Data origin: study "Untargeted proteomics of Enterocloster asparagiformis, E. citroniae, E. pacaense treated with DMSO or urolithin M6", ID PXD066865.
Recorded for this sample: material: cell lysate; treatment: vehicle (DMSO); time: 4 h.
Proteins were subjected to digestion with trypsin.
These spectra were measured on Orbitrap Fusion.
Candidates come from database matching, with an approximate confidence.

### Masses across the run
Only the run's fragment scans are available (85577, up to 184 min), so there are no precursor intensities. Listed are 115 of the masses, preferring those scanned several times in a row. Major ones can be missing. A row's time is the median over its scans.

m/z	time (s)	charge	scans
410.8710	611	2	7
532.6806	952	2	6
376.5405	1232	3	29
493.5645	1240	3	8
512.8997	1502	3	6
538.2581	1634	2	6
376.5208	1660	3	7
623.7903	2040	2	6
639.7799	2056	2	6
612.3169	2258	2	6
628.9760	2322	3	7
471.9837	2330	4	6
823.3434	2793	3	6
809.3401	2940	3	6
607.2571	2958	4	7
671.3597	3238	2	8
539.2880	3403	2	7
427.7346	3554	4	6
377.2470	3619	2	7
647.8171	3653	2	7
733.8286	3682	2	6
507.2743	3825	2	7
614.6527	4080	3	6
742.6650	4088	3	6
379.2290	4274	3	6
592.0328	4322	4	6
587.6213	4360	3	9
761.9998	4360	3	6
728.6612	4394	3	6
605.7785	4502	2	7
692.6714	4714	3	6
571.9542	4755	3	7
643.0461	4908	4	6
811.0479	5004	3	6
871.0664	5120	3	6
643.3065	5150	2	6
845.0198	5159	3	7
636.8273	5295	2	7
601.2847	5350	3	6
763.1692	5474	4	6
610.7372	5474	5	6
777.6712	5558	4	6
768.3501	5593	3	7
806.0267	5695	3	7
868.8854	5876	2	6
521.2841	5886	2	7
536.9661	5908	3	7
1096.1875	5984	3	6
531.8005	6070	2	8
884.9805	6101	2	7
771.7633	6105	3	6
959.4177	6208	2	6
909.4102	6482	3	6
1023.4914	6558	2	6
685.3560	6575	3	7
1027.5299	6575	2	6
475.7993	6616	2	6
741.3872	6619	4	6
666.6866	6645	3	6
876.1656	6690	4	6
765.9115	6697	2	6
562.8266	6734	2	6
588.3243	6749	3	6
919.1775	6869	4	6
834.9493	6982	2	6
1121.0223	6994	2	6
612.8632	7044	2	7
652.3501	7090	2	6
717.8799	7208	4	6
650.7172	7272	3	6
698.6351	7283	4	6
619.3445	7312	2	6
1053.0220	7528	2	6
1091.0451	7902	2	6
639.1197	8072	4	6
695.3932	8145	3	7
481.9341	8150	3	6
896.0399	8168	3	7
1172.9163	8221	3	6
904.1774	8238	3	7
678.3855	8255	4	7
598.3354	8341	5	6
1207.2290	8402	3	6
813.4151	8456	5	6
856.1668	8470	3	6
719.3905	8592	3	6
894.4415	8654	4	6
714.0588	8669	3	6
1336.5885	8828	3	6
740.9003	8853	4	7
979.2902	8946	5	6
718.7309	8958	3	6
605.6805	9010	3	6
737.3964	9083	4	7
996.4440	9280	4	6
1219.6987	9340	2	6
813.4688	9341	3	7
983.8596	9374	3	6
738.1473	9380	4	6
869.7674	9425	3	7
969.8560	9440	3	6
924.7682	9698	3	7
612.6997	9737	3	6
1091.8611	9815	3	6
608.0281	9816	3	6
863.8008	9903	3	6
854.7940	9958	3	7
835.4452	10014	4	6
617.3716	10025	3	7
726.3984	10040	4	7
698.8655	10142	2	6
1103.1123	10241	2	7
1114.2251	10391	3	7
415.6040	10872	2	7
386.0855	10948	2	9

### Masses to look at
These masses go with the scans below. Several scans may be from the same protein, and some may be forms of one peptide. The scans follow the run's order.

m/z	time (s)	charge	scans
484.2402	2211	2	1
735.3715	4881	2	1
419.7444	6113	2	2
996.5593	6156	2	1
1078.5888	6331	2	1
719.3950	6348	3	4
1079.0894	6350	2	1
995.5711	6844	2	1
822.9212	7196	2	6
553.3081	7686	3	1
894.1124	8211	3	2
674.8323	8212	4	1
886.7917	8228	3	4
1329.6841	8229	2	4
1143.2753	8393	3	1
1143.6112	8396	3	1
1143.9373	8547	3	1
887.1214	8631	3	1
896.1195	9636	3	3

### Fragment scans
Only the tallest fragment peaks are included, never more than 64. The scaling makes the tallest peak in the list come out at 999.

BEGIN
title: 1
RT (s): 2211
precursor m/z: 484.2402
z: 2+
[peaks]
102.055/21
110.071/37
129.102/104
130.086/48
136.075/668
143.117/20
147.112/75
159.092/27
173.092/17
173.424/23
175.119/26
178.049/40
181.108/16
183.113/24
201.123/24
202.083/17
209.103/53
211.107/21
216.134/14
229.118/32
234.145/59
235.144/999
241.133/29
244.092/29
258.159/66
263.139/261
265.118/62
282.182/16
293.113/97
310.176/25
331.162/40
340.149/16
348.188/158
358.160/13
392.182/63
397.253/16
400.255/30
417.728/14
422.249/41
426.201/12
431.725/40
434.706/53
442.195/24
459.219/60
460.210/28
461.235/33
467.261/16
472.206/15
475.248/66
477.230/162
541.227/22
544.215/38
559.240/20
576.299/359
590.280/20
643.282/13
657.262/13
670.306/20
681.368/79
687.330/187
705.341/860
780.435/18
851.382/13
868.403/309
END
Leading candidate: VYEVENSK - firm
Protein: Dinitrogenase iron-molybdenum cofactor biosynthesis protein (ABID13_003980, A0AA41FDY8, Enterocloster citroniae)
Interpreted peaks: [(235.144, "a2"), (705.341, "y6"), (136.075, "immonium Y"), (576.299, "y5"), (868.403, "y7"), (263.139, "b2"), (687.330, "y6-H2O"), (477.230, "y4"), (348.188, "y3"), (129.102, "y1-H2O"), (293.113, "int(YE)"), (147.112, "y1"), (392.182, "b3"), (265.118, "int(YE-CO)"), (459.219, "y4-H2O"), (234.145, "y2"), (434.706, "y7²⁺"), (130.086, "y1-NH3"), (331.162, "y3-NH3"), (229.118, "int(EV)"), (244.092, "int(EN)"), (201.123, "int(EV-CO)"), (102.055, "immonium E"), (211.107, "int(EV-H2O)"), (202.083, "int(NS)"), (340.149, "int(EVE-H2O)"), (472.206, "int(EVEN)"), (216.134, "y2-H2O"), (851.382, "y7-NH3"), (358.160, "int(EVE)")]

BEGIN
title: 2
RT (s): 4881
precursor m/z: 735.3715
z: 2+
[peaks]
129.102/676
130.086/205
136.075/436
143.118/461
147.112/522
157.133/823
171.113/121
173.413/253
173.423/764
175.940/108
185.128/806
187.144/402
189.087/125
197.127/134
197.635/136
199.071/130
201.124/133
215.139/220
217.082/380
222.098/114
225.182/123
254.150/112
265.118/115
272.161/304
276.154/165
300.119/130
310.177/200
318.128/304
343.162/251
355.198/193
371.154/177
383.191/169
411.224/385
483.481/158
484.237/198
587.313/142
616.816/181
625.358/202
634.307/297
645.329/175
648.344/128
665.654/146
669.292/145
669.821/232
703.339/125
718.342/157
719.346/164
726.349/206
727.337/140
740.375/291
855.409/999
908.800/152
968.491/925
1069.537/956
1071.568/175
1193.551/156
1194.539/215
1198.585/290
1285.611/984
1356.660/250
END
Leading candidate: IASETIDDTITYK - firm
Protein: Cell shape-determining protein (GPL26_05160, A0AA41FCS7, Enterocloster citroniae)
Interpreted peaks: [(855.409, "y7"), (1285.611, "y11"), (1069.537, "y9"), (968.491, "y8"), (157.133, "a2"), (185.128, "b2"), (129.102, "y1-H2O"), (147.112, "y1"), (136.075, "immonium Y"), (187.144, "int(TI-CO)"), (411.224, "y3"), (217.082, "int(SE)"), (318.128, "int(SET)"), (272.161, "b3"), (634.307, "y11-H2O²⁺"), (740.375, "y6"), (1198.585, "y10"), (1356.660, "y12"), (669.821, "y12-H2O²⁺"), (215.139, "int(TI)"), (130.086, "y1-NH3"), (625.358, "y5"), (310.177, "y2"), (484.237, "b5-H2O"), (383.191, "b4-H2O"), (197.127, "int(TI-H2O)"), (300.119, "int(SET-H2O)"), (199.071, "int(SE-H2O)"), (189.087, "int(SE-CO)"), (265.118, "int(TY)"), (254.150, "b3-H2O")]

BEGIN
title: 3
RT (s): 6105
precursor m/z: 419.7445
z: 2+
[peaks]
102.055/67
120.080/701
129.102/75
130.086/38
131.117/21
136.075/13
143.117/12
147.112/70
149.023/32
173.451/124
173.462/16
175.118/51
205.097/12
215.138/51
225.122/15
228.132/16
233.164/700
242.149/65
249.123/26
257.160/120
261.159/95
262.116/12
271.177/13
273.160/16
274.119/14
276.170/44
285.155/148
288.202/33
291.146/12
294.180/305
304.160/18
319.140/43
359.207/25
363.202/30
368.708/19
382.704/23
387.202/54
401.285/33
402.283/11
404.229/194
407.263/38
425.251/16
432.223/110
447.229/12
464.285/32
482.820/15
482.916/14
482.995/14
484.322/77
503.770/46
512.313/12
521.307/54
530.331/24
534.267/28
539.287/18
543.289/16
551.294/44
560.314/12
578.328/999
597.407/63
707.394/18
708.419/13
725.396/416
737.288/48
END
Leading candidate: LFGGGLFK - firm
Protein: Cell shape-determining protein (GPL26_05160, A0AA41FCS7, Enterocloster citroniae)
Interpreted peaks: [(578.328, "y6"), (120.080, "immonium F"), (233.164, "a2"), (725.396, "y7"), (294.180, "y2"), (404.229, "a5"), (285.155, "int(GGGL)"), (432.223, "b5"), (261.159, "b2"), (129.102, "y1-H2O"), (147.112, "y1"), (521.307, "y5"), (276.170, "y2-H2O"), (319.140, "int(FGGG)"), (130.086, "y1-NH3"), (407.263, "y3"), (464.285, "y4"), (363.202, "y7²⁺"), (228.132, "int(GGL)"), (205.097, "int(FG)"), (262.116, "int(FGG)")]

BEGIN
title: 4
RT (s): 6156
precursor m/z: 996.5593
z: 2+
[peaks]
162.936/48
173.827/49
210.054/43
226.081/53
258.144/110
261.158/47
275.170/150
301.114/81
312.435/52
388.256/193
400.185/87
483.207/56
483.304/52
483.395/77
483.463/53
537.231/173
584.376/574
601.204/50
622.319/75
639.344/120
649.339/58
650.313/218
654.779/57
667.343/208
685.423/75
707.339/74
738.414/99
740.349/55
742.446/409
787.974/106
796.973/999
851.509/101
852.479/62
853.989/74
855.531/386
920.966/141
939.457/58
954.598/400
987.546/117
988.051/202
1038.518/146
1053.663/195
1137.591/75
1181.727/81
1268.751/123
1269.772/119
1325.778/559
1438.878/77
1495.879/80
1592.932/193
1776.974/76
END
Leading candidate: VGENPGLGSQVVLGTPVIQK - firm
Protein: Cell shape-determining protein (GPL26_05160, A0AA41FCS7, Enterocloster citroniae)
Interpreted peaks: [(796.973, "y16²⁺"), (584.376, "y5"), (1325.778, "y13"), (742.446, "y7"), (954.598, "y9"), (855.531, "y8"), (650.313, "b7-NH3"), (667.343, "b7"), (988.051, "prec-NH3²⁺"), (1053.663, "y10"), (1592.932, "y16"), (388.256, "y3"), (537.231, "b6-NH3"), (275.170, "y2"), (1038.518, "b11"), (1268.751, "y12"), (639.344, "a7"), (987.546, "prec-H2O²⁺"), (258.144, "a3"), (787.974, "y16-H2O²⁺"), (400.185, "b4"), (301.114, "int(GEN)"), (1181.727, "y11"), (1495.879, "y15"), (1438.878, "y14"), (685.423, "y6"), (1137.591, "b12"), (707.339, "b8-NH3"), (853.989, "y17²⁺"), (939.457, "b10"), (649.339, "b7-H2O")]

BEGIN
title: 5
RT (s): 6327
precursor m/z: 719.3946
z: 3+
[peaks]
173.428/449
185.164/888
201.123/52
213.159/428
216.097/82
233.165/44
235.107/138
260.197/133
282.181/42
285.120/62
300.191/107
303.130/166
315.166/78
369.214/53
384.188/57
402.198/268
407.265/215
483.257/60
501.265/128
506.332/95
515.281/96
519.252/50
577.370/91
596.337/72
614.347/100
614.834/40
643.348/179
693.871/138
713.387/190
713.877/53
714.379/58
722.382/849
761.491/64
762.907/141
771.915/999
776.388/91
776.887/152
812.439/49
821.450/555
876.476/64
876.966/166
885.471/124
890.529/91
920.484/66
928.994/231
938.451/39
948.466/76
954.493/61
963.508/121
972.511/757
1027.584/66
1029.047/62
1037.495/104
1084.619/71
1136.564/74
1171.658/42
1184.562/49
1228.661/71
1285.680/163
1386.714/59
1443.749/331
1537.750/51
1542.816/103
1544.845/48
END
Leading candidate: VLSSQVVGTGGSGHEALAVFLK - firm
Protein: Dinitrogenase iron-molybdenum cofactor biosynthesis protein (ABID13_003980, A0AA41FDY8, Enterocloster citroniae)
Interpreted peaks: [(771.915, "y16²⁺"), (185.164, "a2"), (722.382, "y15²⁺"), (972.511, "y20²⁺"), (821.450, "y17²⁺"), (213.159, "b2"), (1443.749, "y15"), (402.198, "int(SSQV)"), (928.994, "y19²⁺"), (407.265, "y3"), (713.387, "prec-H2O³⁺"), (643.348, "y13²⁺"), (876.966, "y18-NH3²⁺"), (303.130, "int(SSQ)"), (1285.680, "y13"), (762.907, "y16-H2O²⁺"), (693.871, "y14²⁺"), (260.197, "y2"), (885.471, "y18²⁺"), (963.508, "y20-H2O²⁺"), (300.191, "b3"), (1542.816, "y16"), (614.347, "b6"), (515.281, "b5"), (506.332, "y4"), (577.370, "y5"), (890.529, "y8"), (216.097, "int(SQ)"), (315.166, "int(SQV)"), (596.337, "b6-H2O"), (1228.661, "y12"), (1084.619, "y10"), (920.484, "y19-NH3²⁺"), (1027.584, "y9"), (761.491, "y7"), (876.476, "y18-H2O²⁺"), (1029.047, "y21²⁺"), (285.120, "int(SSQ-H2O)"), (714.379, "y15-NH3²⁺+i"), (713.877, "y15-NH3²⁺"), (369.214, "b4-H2O"), (201.123, "int(LS)"), (812.439, "y17-H2O²⁺"), (1171.658, "y11"), (282.181, "b3-H2O"), (614.834, "y12²⁺")]

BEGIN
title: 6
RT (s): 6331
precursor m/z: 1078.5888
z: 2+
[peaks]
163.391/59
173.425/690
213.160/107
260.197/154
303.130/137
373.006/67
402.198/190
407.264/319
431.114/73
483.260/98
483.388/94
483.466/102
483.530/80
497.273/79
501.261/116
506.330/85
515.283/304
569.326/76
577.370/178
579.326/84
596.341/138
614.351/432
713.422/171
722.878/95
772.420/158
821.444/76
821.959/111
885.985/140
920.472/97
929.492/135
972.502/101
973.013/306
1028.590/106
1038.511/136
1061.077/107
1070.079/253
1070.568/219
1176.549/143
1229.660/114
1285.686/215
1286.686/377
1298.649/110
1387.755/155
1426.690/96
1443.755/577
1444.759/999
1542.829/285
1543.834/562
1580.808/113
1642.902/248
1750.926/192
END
Same neutral mass as scan 5, in a different charge state and at about the same time. Shared peaks include scan 5's y3, y4, y5, y13, y15, y16, y17²⁺ and y20²⁺.
Leading candidate: VLSSQVVGTGGSGHEALAVFLK - good
Protein: Dinitrogenase iron-molybdenum cofactor biosynthesis protein (ABID13_003980, A0AA41FDY8, Enterocloster citroniae)
Interpreted peaks: [(1444.759, "y15+i"), (1443.755, "y15"), (614.351, "b6"), (407.264, "y3"), (515.283, "b5"), (1542.829, "y16"), (1070.079, "prec-NH3²⁺"), (1285.686, "y13"), (402.198, "int(SSQV)"), (577.370, "y5"), (713.422, "b7"), (260.197, "y2"), (596.341, "b6-H2O"), (303.130, "int(SSQ)"), (213.160, "b2"), (972.502, "y20²⁺"), (920.472, "y19-NH3²⁺"), (506.330, "y4"), (497.273, "b5-H2O"), (821.444, "y17²⁺")]

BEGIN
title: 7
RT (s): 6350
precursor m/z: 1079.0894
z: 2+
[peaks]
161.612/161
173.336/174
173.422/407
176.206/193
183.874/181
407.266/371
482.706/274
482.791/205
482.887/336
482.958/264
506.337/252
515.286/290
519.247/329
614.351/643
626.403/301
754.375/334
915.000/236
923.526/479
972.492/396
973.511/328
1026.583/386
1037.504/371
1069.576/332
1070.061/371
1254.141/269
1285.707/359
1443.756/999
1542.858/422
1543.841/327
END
Leading candidate: VLSSQVVGTGGSGHEALAVFLK isolated at M+1 - good
Protein: Dinitrogenase iron-molybdenum cofactor biosynthesis protein (ABID13_003980, A0AA41FDY8, Enterocloster citroniae)
Interpreted peaks: [(1443.756, "y15"), (614.351, "b6"), (1542.858, "y16"), (1070.061, "prec-NH3²⁺"), (407.266, "y3"), (1285.707, "y13"), (1069.576, "prec-H2O²⁺"), (515.286, "b5"), (506.337, "y4")]

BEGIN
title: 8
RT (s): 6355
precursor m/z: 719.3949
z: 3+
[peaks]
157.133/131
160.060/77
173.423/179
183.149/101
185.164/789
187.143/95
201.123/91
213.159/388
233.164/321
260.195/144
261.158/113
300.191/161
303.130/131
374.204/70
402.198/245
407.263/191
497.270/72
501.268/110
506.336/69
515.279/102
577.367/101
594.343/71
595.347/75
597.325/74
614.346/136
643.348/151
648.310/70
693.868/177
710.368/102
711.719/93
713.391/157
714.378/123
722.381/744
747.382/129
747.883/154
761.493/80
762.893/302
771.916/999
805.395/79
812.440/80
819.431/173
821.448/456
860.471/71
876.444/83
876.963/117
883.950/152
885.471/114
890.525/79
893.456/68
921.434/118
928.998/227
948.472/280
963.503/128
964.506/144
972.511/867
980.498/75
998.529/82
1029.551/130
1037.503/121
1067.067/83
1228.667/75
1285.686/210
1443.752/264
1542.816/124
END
The same neutral mass as scan 6, in a different charge state and at about the same time. Recurring here: scan 6's y3, y4, y5, y13, y15, y16, y17²⁺ and y20²⁺.
Leading candidate: VLSSQVVGTGGSGHEALAVFLK - firm
Protein: Dinitrogenase iron-molybdenum cofactor biosynthesis protein (ABID13_003980, A0AA41FDY8, Enterocloster citroniae)
Interpreted peaks: [(771.916, "y16²⁺"), (972.511, "y20²⁺"), (185.164, "a2"), (722.381, "y15²⁺"), (821.448, "y17²⁺"), (213.159, "b2"), (233.164, "int(FL-CO)"), (1443.752, "y15"), (402.198, "int(SSQV)"), (928.998, "y19²⁺"), (1285.686, "y13"), (407.263, "y3"), (693.868, "y14²⁺"), (300.191, "b3"), (713.391, "prec-H2O³⁺"), (643.348, "y13²⁺"), (260.195, "y2"), (614.346, "b6"), (303.130, "int(SSQ)"), (963.503, "y20-H2O²⁺"), (1542.816, "y16"), (876.963, "y18-NH3²⁺"), (885.471, "y18²⁺"), (261.158, "int(FL)"), (515.279, "b5"), (577.367, "y5"), (201.123, "int(LS)"), (812.440, "y17-H2O²⁺"), (761.493, "y7"), (890.525, "y8"), (1228.667, "y12"), (597.325, "b6-NH3"), (497.270, "b5-H2O"), (506.336, "y4")]

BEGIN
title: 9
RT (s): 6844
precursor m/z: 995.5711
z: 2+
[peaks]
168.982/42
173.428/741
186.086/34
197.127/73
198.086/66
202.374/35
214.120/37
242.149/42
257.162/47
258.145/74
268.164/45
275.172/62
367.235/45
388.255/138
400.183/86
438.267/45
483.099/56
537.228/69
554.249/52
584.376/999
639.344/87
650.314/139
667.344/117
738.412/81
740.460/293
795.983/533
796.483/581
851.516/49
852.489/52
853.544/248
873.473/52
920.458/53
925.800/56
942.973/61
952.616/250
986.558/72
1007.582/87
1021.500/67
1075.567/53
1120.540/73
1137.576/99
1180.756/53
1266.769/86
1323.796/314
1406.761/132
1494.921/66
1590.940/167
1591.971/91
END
Leading candidate: VGENPGLGSQVVLGVPVIQK - firm
Protein: a variant or close relative of Cell shape-determining protein (GPL26_05160, A0AA41FCS7, Enterocloster citroniae)
Interpreted peaks: [(584.376, "y5"), (796.483, "y16²⁺+i"), (795.983, "y16²⁺"), (1323.796, "y13"), (740.460, "y7"), (952.616, "y9"), (853.544, "y8"), (1590.940, "y16"), (650.314, "b7-NH3"), (388.255, "y3"), (1406.761, "b15"), (667.344, "b7"), (1137.576, "b12"), (639.344, "a7"), (400.183, "b4"), (1266.769, "y12"), (258.145, "a3"), (197.127, "int(VP)"), (986.558, "prec-H2O²⁺"), (537.228, "b6-NH3"), (1021.500, "b11-NH3"), (275.172, "y2"), (554.249, "b6"), (257.162, "y2-H2O"), (268.164, "int(PGL)"), (438.267, "int(PVIQ)"), (367.235, "int(LGVP)"), (242.149, "int(IQ)")]

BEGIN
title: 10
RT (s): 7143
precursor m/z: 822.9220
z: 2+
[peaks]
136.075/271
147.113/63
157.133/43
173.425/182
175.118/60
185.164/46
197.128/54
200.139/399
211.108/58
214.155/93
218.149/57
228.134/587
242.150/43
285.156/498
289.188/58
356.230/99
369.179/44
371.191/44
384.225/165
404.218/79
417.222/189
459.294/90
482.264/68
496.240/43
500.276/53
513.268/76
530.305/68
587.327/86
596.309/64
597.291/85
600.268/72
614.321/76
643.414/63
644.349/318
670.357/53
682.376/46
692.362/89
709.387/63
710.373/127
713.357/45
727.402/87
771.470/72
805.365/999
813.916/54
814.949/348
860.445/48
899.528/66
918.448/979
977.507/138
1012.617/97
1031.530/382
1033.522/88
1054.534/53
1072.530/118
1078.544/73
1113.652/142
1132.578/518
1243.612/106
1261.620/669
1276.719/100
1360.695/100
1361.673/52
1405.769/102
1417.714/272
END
Leading candidate: NLGVETLIC[+58.0055]GGIGGGAR - good
Protein: Dinitrogenase iron-molybdenum cofactor biosynthesis protein (ABID13_003980, A0AA41FDY8, Enterocloster citroniae)
Interpreted peaks: [(805.365, "y9"), (918.448, "y10"), (1261.620, "y13"), (228.134, "b2"), (1132.578, "y12"), (285.156, "b3"), (200.139, "a2"), (1031.530, "y11"), (644.349, "y8"), (1417.714, "y15"), (417.222, "y5"), (384.225, "b4"), (710.373, "b7-NH3"), (1243.612, "y13-H2O"), (1360.695, "y14"), (356.230, "a4"), (727.402, "b7"), (587.327, "y7"), (597.291, "b6-NH3"), (513.268, "b5"), (614.321, "b6"), (530.305, "y6"), (596.309, "b6-H2O"), (709.387, "b7-H2O"), (175.118, "y1"), (211.108, "b2-NH3"), (813.916, "prec-H2O²⁺"), (496.240, "b5-NH3")]

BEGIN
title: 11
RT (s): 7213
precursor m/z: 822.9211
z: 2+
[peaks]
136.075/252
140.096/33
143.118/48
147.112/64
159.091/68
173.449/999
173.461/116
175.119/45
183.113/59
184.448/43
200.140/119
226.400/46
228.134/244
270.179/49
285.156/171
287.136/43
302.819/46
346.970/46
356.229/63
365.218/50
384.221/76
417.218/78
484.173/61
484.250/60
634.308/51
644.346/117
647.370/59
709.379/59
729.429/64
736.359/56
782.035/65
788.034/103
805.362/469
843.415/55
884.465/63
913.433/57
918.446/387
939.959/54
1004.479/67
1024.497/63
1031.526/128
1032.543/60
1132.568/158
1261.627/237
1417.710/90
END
The same precursor as scan 10. The peaks in common include that scan's y5, y8, y9, y10, y11, y12, y13 and y15.
Leading candidate: NLGVETLIC[+58.0055]GGIGGGAR - good
Protein: Dinitrogenase iron-molybdenum cofactor biosynthesis protein (ABID13_003980, A0AA41FDY8, Enterocloster citroniae)
Interpreted peaks: [(805.362, "y9"), (918.446, "y10"), (228.134, "b2"), (1261.627, "y13"), (285.156, "b3"), (1132.568, "y12"), (1031.526, "y11"), (200.140, "a2"), (644.346, "y8"), (1417.710, "y15"), (417.218, "y5"), (384.221, "b4"), (356.229, "a4"), (270.179, "int(LGV)"), (175.119, "y1")]

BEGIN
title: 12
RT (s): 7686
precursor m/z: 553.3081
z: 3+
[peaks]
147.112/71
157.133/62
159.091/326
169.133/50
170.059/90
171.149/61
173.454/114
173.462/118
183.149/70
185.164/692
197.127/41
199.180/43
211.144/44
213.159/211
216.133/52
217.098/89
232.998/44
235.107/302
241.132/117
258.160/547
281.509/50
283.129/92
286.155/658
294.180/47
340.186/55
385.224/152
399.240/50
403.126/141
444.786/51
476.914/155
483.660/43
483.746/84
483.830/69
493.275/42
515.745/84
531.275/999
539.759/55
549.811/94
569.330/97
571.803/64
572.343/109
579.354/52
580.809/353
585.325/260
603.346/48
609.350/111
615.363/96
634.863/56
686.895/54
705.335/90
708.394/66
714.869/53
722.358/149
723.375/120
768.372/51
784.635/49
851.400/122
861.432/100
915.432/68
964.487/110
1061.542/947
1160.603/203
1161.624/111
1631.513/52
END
Leading candidate: LVWVVPLEHSGFFK - firm
Protein: Cell shape-determining protein (GPL26_05160, A0AA41FCS7, Enterocloster citroniae)
Interpreted peaks: [(531.275, "y9²⁺"), (1061.542, "y9"), (185.164, "a2"), (286.155, "int(VW)"), (258.160, "int(VW-CO)"), (580.809, "y10²⁺"), (159.091, "immonium W"), (213.159, "b2"), (1160.603, "y10"), (385.224, "int(VWV)"), (722.358, "y6"), (851.400, "y7"), (723.375, "y12²⁺"), (964.487, "y8"), (705.335, "y6-NH3"), (147.112, "y1"), (183.149, "int(PL-CO)"), (571.803, "y10-H2O²⁺"), (340.186, "int(PLE)"), (714.869, "y12-NH3²⁺"), (579.354, "b5-H2O"), (399.240, "b3"), (169.133, "int(VP-CO)"), (294.180, "y2"), (211.144, "int(PL)"), (197.127, "int(VP)")]

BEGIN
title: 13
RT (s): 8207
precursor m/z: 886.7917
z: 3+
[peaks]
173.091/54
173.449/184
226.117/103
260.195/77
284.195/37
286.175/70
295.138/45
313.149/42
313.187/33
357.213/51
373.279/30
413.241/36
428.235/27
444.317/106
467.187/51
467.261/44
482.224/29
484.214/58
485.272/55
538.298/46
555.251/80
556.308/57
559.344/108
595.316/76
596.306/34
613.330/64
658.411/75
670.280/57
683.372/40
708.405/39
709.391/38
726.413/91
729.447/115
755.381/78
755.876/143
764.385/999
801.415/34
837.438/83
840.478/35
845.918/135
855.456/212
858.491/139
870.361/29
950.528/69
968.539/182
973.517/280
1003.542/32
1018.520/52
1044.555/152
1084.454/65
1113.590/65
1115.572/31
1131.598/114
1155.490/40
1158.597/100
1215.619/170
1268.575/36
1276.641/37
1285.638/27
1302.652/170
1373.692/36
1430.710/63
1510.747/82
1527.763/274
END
Leading candidate: TALAQAGIELYPGASGNADEAVDALLK - firm
Protein: Dinitrogenase iron-molybdenum cofactor biosynthesis protein (ABID13_003980, A0AA41FDY8, Enterocloster citroniae)
Interpreted peaks: [(764.385, "y16²⁺"), (973.517, "y9"), (1527.763, "y16"), (855.456, "b9"), (968.539, "b10"), (1302.652, "y13"), (1215.619, "y12"), (1044.555, "y10"), (755.876, "y16-NH3²⁺"), (858.491, "y8"), (845.918, "y17²⁺"), (729.447, "y7"), (1131.598, "b11"), (559.344, "y5"), (444.317, "y4"), (226.117, "int(PGA)"), (1158.597, "y11"), (726.413, "b8"), (837.438, "b9-H2O"), (1510.747, "y16-NH3"), (755.381, "y16-H2O²⁺"), (260.195, "y2"), (595.316, "b7-H2O"), (658.411, "y6"), (286.175, "b3"), (950.528, "b10-H2O"), (1113.590, "b11-H2O"), (613.330, "b7"), (1430.710, "y15"), (484.214, "int(PGASGN)"), (556.308, "b6"), (485.272, "b5"), (173.091, "b2"), (357.213, "b4"), (538.298, "b6-H2O"), (467.261, "b5-H2O"), (313.149, "int(PGAS)"), (708.405, "b8-H2O"), (709.391, "b8-NH3"), (1373.692, "y14"), (413.241, "int(GIEL)"), (840.478, "y8-H2O"), (596.306, "b7-NH3"), (313.187, "int(LAQ)"), (373.279, "y3")]

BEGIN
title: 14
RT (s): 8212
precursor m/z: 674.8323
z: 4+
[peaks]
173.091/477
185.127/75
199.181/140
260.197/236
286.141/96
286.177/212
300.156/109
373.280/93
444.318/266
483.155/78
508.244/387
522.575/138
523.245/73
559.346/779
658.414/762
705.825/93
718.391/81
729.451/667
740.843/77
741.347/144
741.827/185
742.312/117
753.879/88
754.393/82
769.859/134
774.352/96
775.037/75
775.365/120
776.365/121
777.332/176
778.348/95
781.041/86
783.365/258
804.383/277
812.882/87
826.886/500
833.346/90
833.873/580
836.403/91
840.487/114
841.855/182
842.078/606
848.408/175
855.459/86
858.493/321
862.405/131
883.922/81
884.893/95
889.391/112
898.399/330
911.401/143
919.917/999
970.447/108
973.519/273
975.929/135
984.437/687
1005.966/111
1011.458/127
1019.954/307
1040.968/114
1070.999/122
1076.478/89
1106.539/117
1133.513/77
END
Leading candidate: none found

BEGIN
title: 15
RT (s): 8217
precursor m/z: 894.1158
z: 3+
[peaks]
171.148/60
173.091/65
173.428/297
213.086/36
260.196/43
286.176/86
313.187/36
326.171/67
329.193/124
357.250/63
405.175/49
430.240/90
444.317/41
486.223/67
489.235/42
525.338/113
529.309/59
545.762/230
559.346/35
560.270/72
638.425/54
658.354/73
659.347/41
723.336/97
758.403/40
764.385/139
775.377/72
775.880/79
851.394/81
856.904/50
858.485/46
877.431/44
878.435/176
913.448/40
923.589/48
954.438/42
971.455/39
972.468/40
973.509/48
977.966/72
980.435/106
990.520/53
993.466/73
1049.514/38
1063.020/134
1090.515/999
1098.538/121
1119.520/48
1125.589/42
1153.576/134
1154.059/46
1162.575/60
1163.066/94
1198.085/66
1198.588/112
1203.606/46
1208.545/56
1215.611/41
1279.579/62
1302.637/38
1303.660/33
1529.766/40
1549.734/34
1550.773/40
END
Compared with scan 13, this peptide measures about 21.97 Da heavier. The peaks in common include scan 13's y2, y4, y5, y8, y9, y12, y13 and y16²⁺. Shifted by that mass: scan 13's b9 to 877.431, b10 to 990.520, b11 to 1153.576.
Leading candidate: TALAQAGIELYPGASGNADEAVDALLK + a sodium ion in place of a proton (+21.982 Da) (site open) - good
Protein: Dinitrogenase iron-molybdenum cofactor biosynthesis protein (ABID13_003980, A0AA41FDY8, Enterocloster citroniae)
Interpreted peaks: [(764.385, "y16²⁺"), (1063.020, "y21²⁺"), (1153.576, "b11"), (1098.538, "y22²⁺"), (1198.588, "y12-NH3"), (286.176, "b3"), (977.966, "y19²⁺"), (1198.085, "y24²⁺"), (173.091, "b2"), (1162.575, "y23²⁺"), (990.520, "b10"), (973.509, "y9"), (1154.059, "y23-NH3²⁺"), (858.485, "y8"), (877.431, "b9"), (260.196, "y2"), (1125.589, "a11"), (1215.611, "y12"), (444.317, "y4"), (1302.637, "y13"), (313.187, "int(LAQ)"), (559.346, "y5")]

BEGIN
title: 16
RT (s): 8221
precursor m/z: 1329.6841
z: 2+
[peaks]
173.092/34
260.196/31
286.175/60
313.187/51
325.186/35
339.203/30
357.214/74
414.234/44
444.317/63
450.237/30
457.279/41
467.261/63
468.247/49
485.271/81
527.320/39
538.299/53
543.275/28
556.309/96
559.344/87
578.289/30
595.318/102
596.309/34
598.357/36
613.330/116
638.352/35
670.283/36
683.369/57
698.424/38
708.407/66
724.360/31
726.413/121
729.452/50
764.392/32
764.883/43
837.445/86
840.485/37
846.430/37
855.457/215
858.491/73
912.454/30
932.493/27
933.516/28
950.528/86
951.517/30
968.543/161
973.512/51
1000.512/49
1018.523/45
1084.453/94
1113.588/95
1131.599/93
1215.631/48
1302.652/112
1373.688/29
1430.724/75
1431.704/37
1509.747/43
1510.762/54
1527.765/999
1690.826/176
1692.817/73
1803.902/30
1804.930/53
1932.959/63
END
The same neutral mass as scan 13, at another charge and at about the same time. Shared peaks include that scan's y8, y9, y12, y13, y14, y15, y16 and y16²⁺.
Leading candidate: TALAQAGIELYPGASGNADEAVDALLK - firm
Protein: Dinitrogenase iron-molybdenum cofactor biosynthesis protein (ABID13_003980, A0AA41FDY8, Enterocloster citroniae)
Interpreted peaks: [(1527.765, "y16"), (855.457, "b9"), (1690.826, "y17"), (968.543, "b10"), (726.413, "b8"), (613.330, "b7"), (1302.652, "y13"), (595.318, "b7-H2O"), (556.309, "b6"), (1113.588, "b11-H2O"), (1131.599, "b11"), (559.344, "y5"), (837.445, "b9-H2O"), (950.528, "b10-H2O"), (485.271, "b5"), (1430.724, "y15"), (357.214, "b4"), (858.491, "y8"), (708.407, "b8-H2O"), (467.261, "b5-H2O"), (444.317, "y4"), (1932.959, "y19"), (286.175, "b3"), (1510.762, "y16-H2O+i"), (538.299, "b6-H2O"), (313.187, "int(LAQ)"), (973.512, "y9"), (729.452, "y7"), (468.247, "b5-NH3"), (1215.631, "y12"), (1509.747, "y16-H2O"), (457.279, "a5"), (698.424, "a8"), (840.485, "y8-H2O"), (596.309, "b7-NH3"), (173.092, "b2"), (764.392, "y16²⁺"), (260.196, "y2"), (1803.902, "y18"), (339.203, "b4-H2O"), (951.517, "b10-NH3"), (1373.688, "y14")]

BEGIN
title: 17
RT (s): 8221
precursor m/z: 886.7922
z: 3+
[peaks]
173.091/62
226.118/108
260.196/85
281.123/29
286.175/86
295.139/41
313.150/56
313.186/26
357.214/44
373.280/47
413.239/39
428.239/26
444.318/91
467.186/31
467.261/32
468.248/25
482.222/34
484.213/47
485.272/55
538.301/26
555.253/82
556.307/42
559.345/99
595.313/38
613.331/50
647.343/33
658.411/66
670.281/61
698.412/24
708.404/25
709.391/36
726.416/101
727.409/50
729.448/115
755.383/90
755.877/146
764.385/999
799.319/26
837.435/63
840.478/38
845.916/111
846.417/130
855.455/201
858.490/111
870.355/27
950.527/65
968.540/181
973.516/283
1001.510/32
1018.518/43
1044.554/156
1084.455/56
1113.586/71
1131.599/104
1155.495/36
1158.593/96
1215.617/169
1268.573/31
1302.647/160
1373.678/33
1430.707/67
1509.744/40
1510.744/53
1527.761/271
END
The same neutral mass as scan 16, at another charge and at about the same time. Shared peaks include scan 16's y8, y9, y12, y13, y14, y15, y16 and y16²⁺.
Leading candidate: TALAQAGIELYPGASGNADEAVDALLK - firm
Protein: Dinitrogenase iron-molybdenum cofactor biosynthesis protein (ABID13_003980, A0AA41FDY8, Enterocloster citroniae)
Interpreted peaks: [(764.385, "y16²⁺"), (973.516, "y9"), (1527.761, "y16"), (855.455, "b9"), (968.540, "b10"), (1215.617, "y12"), (1302.647, "y13"), (1044.554, "y10"), (755.877, "y16-NH3²⁺"), (846.417, "y17²⁺+i"), (729.448, "y7"), (858.490, "y8"), (845.916, "y17²⁺"), (226.118, "int(PGA)"), (1131.599, "b11"), (726.416, "b8"), (559.345, "y5"), (1158.593, "y11"), (444.318, "y4"), (755.383, "y16-H2O²⁺"), (286.175, "b3"), (260.196, "y2"), (1113.586, "b11-H2O"), (1430.707, "y15"), (658.411, "y6"), (950.527, "b10-H2O"), (173.091, "b2"), (313.150, "int(PGAS)"), (485.272, "b5"), (1510.744, "y16-NH3"), (613.331, "b7"), (484.213, "int(PGASGN)"), (373.280, "y3"), (357.214, "b4"), (556.307, "b6"), (1509.744, "y16-H2O"), (413.239, "int(GIEL)"), (595.313, "b7-H2O"), (840.478, "y8-H2O"), (709.391, "b8-NH3"), (1373.678, "y14"), (467.261, "b5-H2O"), (538.301, "b6-H2O"), (313.186, "int(LAQ)"), (708.404, "b8-H2O"), (468.248, "b5-NH3")]

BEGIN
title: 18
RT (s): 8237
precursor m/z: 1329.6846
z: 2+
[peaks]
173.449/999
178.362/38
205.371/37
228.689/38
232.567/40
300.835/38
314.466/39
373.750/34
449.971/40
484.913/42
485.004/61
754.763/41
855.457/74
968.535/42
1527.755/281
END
Same neutral mass as scan 17, in a different charge state and at about the same time. Shared peaks include scan 17's b9, b10 and y16.
Leading candidate: TALAQAGIELYPGASGNADEAVDALLK - tentative
Protein: Dinitrogenase iron-molybdenum cofactor biosynthesis protein (ABID13_003980, A0AA41FDY8, Enterocloster citroniae), if the peptide is right
Interpreted peaks: [(1527.755, "y16"), (855.457, "b9"), (968.535, "b10")]

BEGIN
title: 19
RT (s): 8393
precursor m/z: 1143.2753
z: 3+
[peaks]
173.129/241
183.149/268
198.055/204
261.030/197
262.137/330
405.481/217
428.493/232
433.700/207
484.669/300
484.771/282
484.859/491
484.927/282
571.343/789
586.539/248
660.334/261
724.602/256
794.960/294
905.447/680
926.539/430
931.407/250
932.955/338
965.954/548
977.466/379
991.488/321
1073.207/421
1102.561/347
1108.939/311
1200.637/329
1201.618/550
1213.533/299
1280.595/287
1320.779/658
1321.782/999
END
Leading candidate: AYRDQLGTPVVSEFTDTVQPLALNQLPIVDK - tentative
Protein: Cell shape-determining protein (GPL26_05160, A0AA41FCS7, Enterocloster citroniae), if the peptide is right
Interpreted peaks: [(1321.782, "y12+i"), (571.343, "y5"), (905.447, "b8"), (1320.779, "y12"), (926.539, "y8"), (262.137, "y2"), (1200.637, "b11")]

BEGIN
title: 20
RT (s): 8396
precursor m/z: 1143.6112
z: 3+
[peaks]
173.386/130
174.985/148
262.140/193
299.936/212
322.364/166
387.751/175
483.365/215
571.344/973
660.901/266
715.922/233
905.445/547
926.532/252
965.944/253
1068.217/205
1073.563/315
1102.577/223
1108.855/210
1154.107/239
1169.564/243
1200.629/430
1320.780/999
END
Leading candidate: AYRDQLGTPVVSEFTDTVQPLALNQLPIVDK isolated at M+1 - tentative
Protein: Cell shape-determining protein (GPL26_05160, A0AA41FCS7, Enterocloster citroniae), if the peptide is right
Interpreted peaks: [(1320.780, "y12"), (571.344, "y5"), (905.445, "b8"), (1200.629, "b11"), (660.901, "y12²⁺"), (926.532, "y8"), (715.922, "y13-H2O²⁺"), (262.140, "y2")]

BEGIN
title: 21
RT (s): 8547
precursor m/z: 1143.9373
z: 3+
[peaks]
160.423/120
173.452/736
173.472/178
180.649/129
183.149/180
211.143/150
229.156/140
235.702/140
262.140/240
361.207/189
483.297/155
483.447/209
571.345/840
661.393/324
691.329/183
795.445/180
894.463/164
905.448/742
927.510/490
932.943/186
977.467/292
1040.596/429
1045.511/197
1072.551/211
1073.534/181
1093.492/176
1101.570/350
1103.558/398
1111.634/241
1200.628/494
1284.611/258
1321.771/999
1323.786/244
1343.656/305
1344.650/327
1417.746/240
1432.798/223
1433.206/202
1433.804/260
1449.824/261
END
Leading candidate: AYRDQLGTPVVSEFTDTVQPLALDQLPIVDK isolated at M+1 - good
Protein: Cell shape-determining protein (GPL26_05160, A0AA41FCS7, Enterocloster citroniae) (or a close relative)
Interpreted peaks: [(1321.771, "y12"), (571.345, "y5"), (905.448, "b8"), (1200.628, "b11"), (927.510, "y8"), (1040.596, "y9"), (1101.570, "b10"), (661.393, "y12²⁺"), (1449.824, "y13"), (1433.804, "y13-NH3+i"), (1111.634, "y10"), (262.140, "y2"), (1432.798, "y13-NH3"), (1045.511, "b19-H2O²⁺"), (361.207, "y3"), (183.149, "int(PL-CO)"), (211.143, "int(PL)")]

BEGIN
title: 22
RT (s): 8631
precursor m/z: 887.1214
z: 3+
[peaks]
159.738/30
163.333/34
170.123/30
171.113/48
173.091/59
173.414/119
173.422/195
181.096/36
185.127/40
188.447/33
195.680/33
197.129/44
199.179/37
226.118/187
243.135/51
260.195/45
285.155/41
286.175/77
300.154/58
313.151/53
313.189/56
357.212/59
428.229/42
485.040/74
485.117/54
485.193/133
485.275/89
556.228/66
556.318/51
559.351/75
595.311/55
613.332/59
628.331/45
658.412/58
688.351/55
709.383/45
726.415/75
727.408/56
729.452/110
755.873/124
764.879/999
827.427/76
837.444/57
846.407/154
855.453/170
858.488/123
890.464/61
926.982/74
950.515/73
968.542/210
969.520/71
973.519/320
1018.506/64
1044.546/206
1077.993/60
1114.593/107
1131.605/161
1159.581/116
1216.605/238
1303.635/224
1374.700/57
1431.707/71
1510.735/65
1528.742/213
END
Compared with scan 17, this peptide measures about 0.99 Da heavier. Shared peaks include that scan's b11, y2, y5, y6, y7, y8, y9 and y10. Shifted by that mass: scan 17's y11 to 1159.581, y12 to 1216.605, y13 to 1303.635, y15 to 1431.707, y16 to 1528.742.
Leading candidate: TALAQAGIELYPGASGN[Deamidated]ADEAVDALLK - firm
Protein: Dinitrogenase iron-molybdenum cofactor biosynthesis protein (ABID13_003980, A0AA41FDY8, Enterocloster citroniae)
Interpreted peaks: [(764.879, "y16²⁺"), (973.519, "y9"), (1216.605, "y12"), (1303.635, "y13"), (1528.742, "y16"), (968.542, "b10"), (1044.546, "y10"), (226.118, "int(PGA)"), (855.453, "b9"), (1131.605, "b11"), (846.407, "y17²⁺"), (755.873, "y16-H2O²⁺"), (858.488, "y8"), (1159.581, "y11"), (729.452, "y7"), (1114.593, "b11-NH3"), (485.275, "b5"), (286.175, "b3"), (559.351, "y5"), (726.415, "b8"), (950.515, "b10-H2O"), (1431.707, "y15"), (1510.735, "y16-H2O"), (173.091, "b2"), (357.212, "b4"), (613.332, "b7"), (300.154, "int(GIE)"), (658.412, "y6"), (837.444, "b9-H2O"), (313.189, "int(LAQ)"), (595.311, "b7-H2O"), (313.151, "int(PGAS)"), (556.318, "b6"), (243.135, "int(IE)"), (171.113, "int(GI)"), (260.195, "y2"), (709.383, "b8-NH3"), (185.127, "int(AL)")]

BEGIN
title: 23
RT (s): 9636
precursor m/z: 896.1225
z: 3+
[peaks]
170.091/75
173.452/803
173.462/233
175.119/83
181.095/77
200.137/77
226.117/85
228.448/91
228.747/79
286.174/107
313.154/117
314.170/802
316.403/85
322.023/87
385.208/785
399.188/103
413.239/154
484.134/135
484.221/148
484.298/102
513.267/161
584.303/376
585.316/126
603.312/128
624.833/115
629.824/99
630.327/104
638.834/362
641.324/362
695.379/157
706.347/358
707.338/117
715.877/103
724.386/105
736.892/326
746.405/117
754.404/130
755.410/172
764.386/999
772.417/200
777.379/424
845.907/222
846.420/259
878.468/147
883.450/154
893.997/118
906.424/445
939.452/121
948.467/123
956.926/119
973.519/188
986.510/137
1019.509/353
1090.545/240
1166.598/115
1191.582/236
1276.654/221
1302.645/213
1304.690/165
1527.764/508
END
Leading candidate: [Formyl]-TALAQAGIELYPGASGNADEAVDALLK - tentative
Protein: Dinitrogenase iron-molybdenum cofactor biosynthesis protein (ABID13_003980, A0AA41FDY8, Enterocloster citroniae), if the peptide is right
Interpreted peaks: [(764.386, "y16²⁺"), (314.170, "b3"), (385.208, "b4"), (1527.764, "y16"), (584.303, "b6"), (641.324, "b7"), (1302.645, "y13"), (973.519, "y9"), (513.267, "b5"), (413.239, "int(GIEL)"), (883.450, "b9"), (754.404, "b8"), (286.174, "a3"), (226.117, "int(PGA)")]

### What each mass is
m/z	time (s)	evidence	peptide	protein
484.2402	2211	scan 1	VYEVENSK	Dinitrogenase iron-molybdenum cofactor biosynthesis protein (A0AA41FDY8)
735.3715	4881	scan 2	IASETIDDTITYK	Cell shape-determining protein (A0AA41FCS7)
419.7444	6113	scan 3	LFGGGLFK	Cell shape-determining protein (A0AA41FCS7)
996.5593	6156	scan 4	VGENPGLGSQVVLGTPVIQK	Cell shape-determining protein (A0AA41FCS7)
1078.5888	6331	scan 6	VLSSQVVGTGGSGHEALAVFLK	Dinitrogenase iron-molybdenum cofactor biosynthesis protein (A0AA41FDY8)
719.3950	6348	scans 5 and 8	VLSSQVVGTGGSGHEALAVFLK	Dinitrogenase iron-molybdenum cofactor biosynthesis protein (A0AA41FDY8)
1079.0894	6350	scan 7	VLSSQVVGTGGSGHEALAVFLK isolated at M+1	Dinitrogenase iron-molybdenum cofactor biosynthesis protein (A0AA41FDY8)
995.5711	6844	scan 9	VGENPGLGSQVVLGVPVIQK	a variant or close relative of Cell shape-determining protein (A0AA41FCS7)
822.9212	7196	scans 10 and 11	NLGVETLIC[+58.0055]GGIGGGAR	Dinitrogenase iron-molybdenum cofactor biosynthesis protein (A0AA41FDY8)
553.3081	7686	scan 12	LVWVVPLEHSGFFK	Cell shape-determining protein (A0AA41FCS7)
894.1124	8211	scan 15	TALAQAGIELYPGASGNADEAVDALLK, carrying a sodium ion in place of a proton (+21.982 Da) at an undetermined site	Dinitrogenase iron-molybdenum cofactor biosynthesis protein (A0AA41FDY8)
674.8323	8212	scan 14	unassigned	-
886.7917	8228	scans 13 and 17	TALAQAGIELYPGASGNADEAVDALLK	Dinitrogenase iron-molybdenum cofactor biosynthesis protein (A0AA41FDY8)
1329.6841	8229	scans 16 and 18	TALAQAGIELYPGASGNADEAVDALLK	Dinitrogenase iron-molybdenum cofactor biosynthesis protein (A0AA41FDY8)
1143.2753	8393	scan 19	AYRDQLGTPVVSEFTDTVQPLALNQLPIVDK (uncertain)	Cell shape-determining protein (A0AA41FCS7), if the peptide is right
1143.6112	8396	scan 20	AYRDQLGTPVVSEFTDTVQPLALNQLPIVDK isolated at M+1 (uncertain)	Cell shape-determining protein (A0AA41FCS7), if the peptide is right
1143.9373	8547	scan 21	AYRDQLGTPVVSEFTDTVQPLALDQLPIVDK isolated at M+1	Cell shape-determining protein (A0AA41FCS7) (or a close relative)
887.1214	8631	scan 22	TALAQAGIELYPGASGN[Deamidated]ADEAVDALLK	Dinitrogenase iron-molybdenum cofactor biosynthesis protein (A0AA41FDY8)
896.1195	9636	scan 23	[Formyl]-TALAQAGIELYPGASGNADEAVDALLK (only a guess)	Dinitrogenase iron-molybdenum cofactor biosynthesis protein (A0AA41FDY8), if the peptide is right

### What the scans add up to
- Scans 1, 5, 6, 7, 8, 10, 11, 13, 15, 16, 17 and 22: 4 peptides of Dinitrogenase iron-molybdenum cofactor biosynthesis protein (ABID13_003980, A0AA41FDY8, Enterocloster citroniae). These scans cover residues 24-97 of its 128 residues. Scans 18 and 23 may belong here too.
- Scans 2, 3, 4, 9, 12 and 21: 6 peptides of Cell shape-determining protein (GPL26_05160, A0AA41FCS7, Enterocloster citroniae) or of its close relatives. Scans 19 and 20 may belong here too.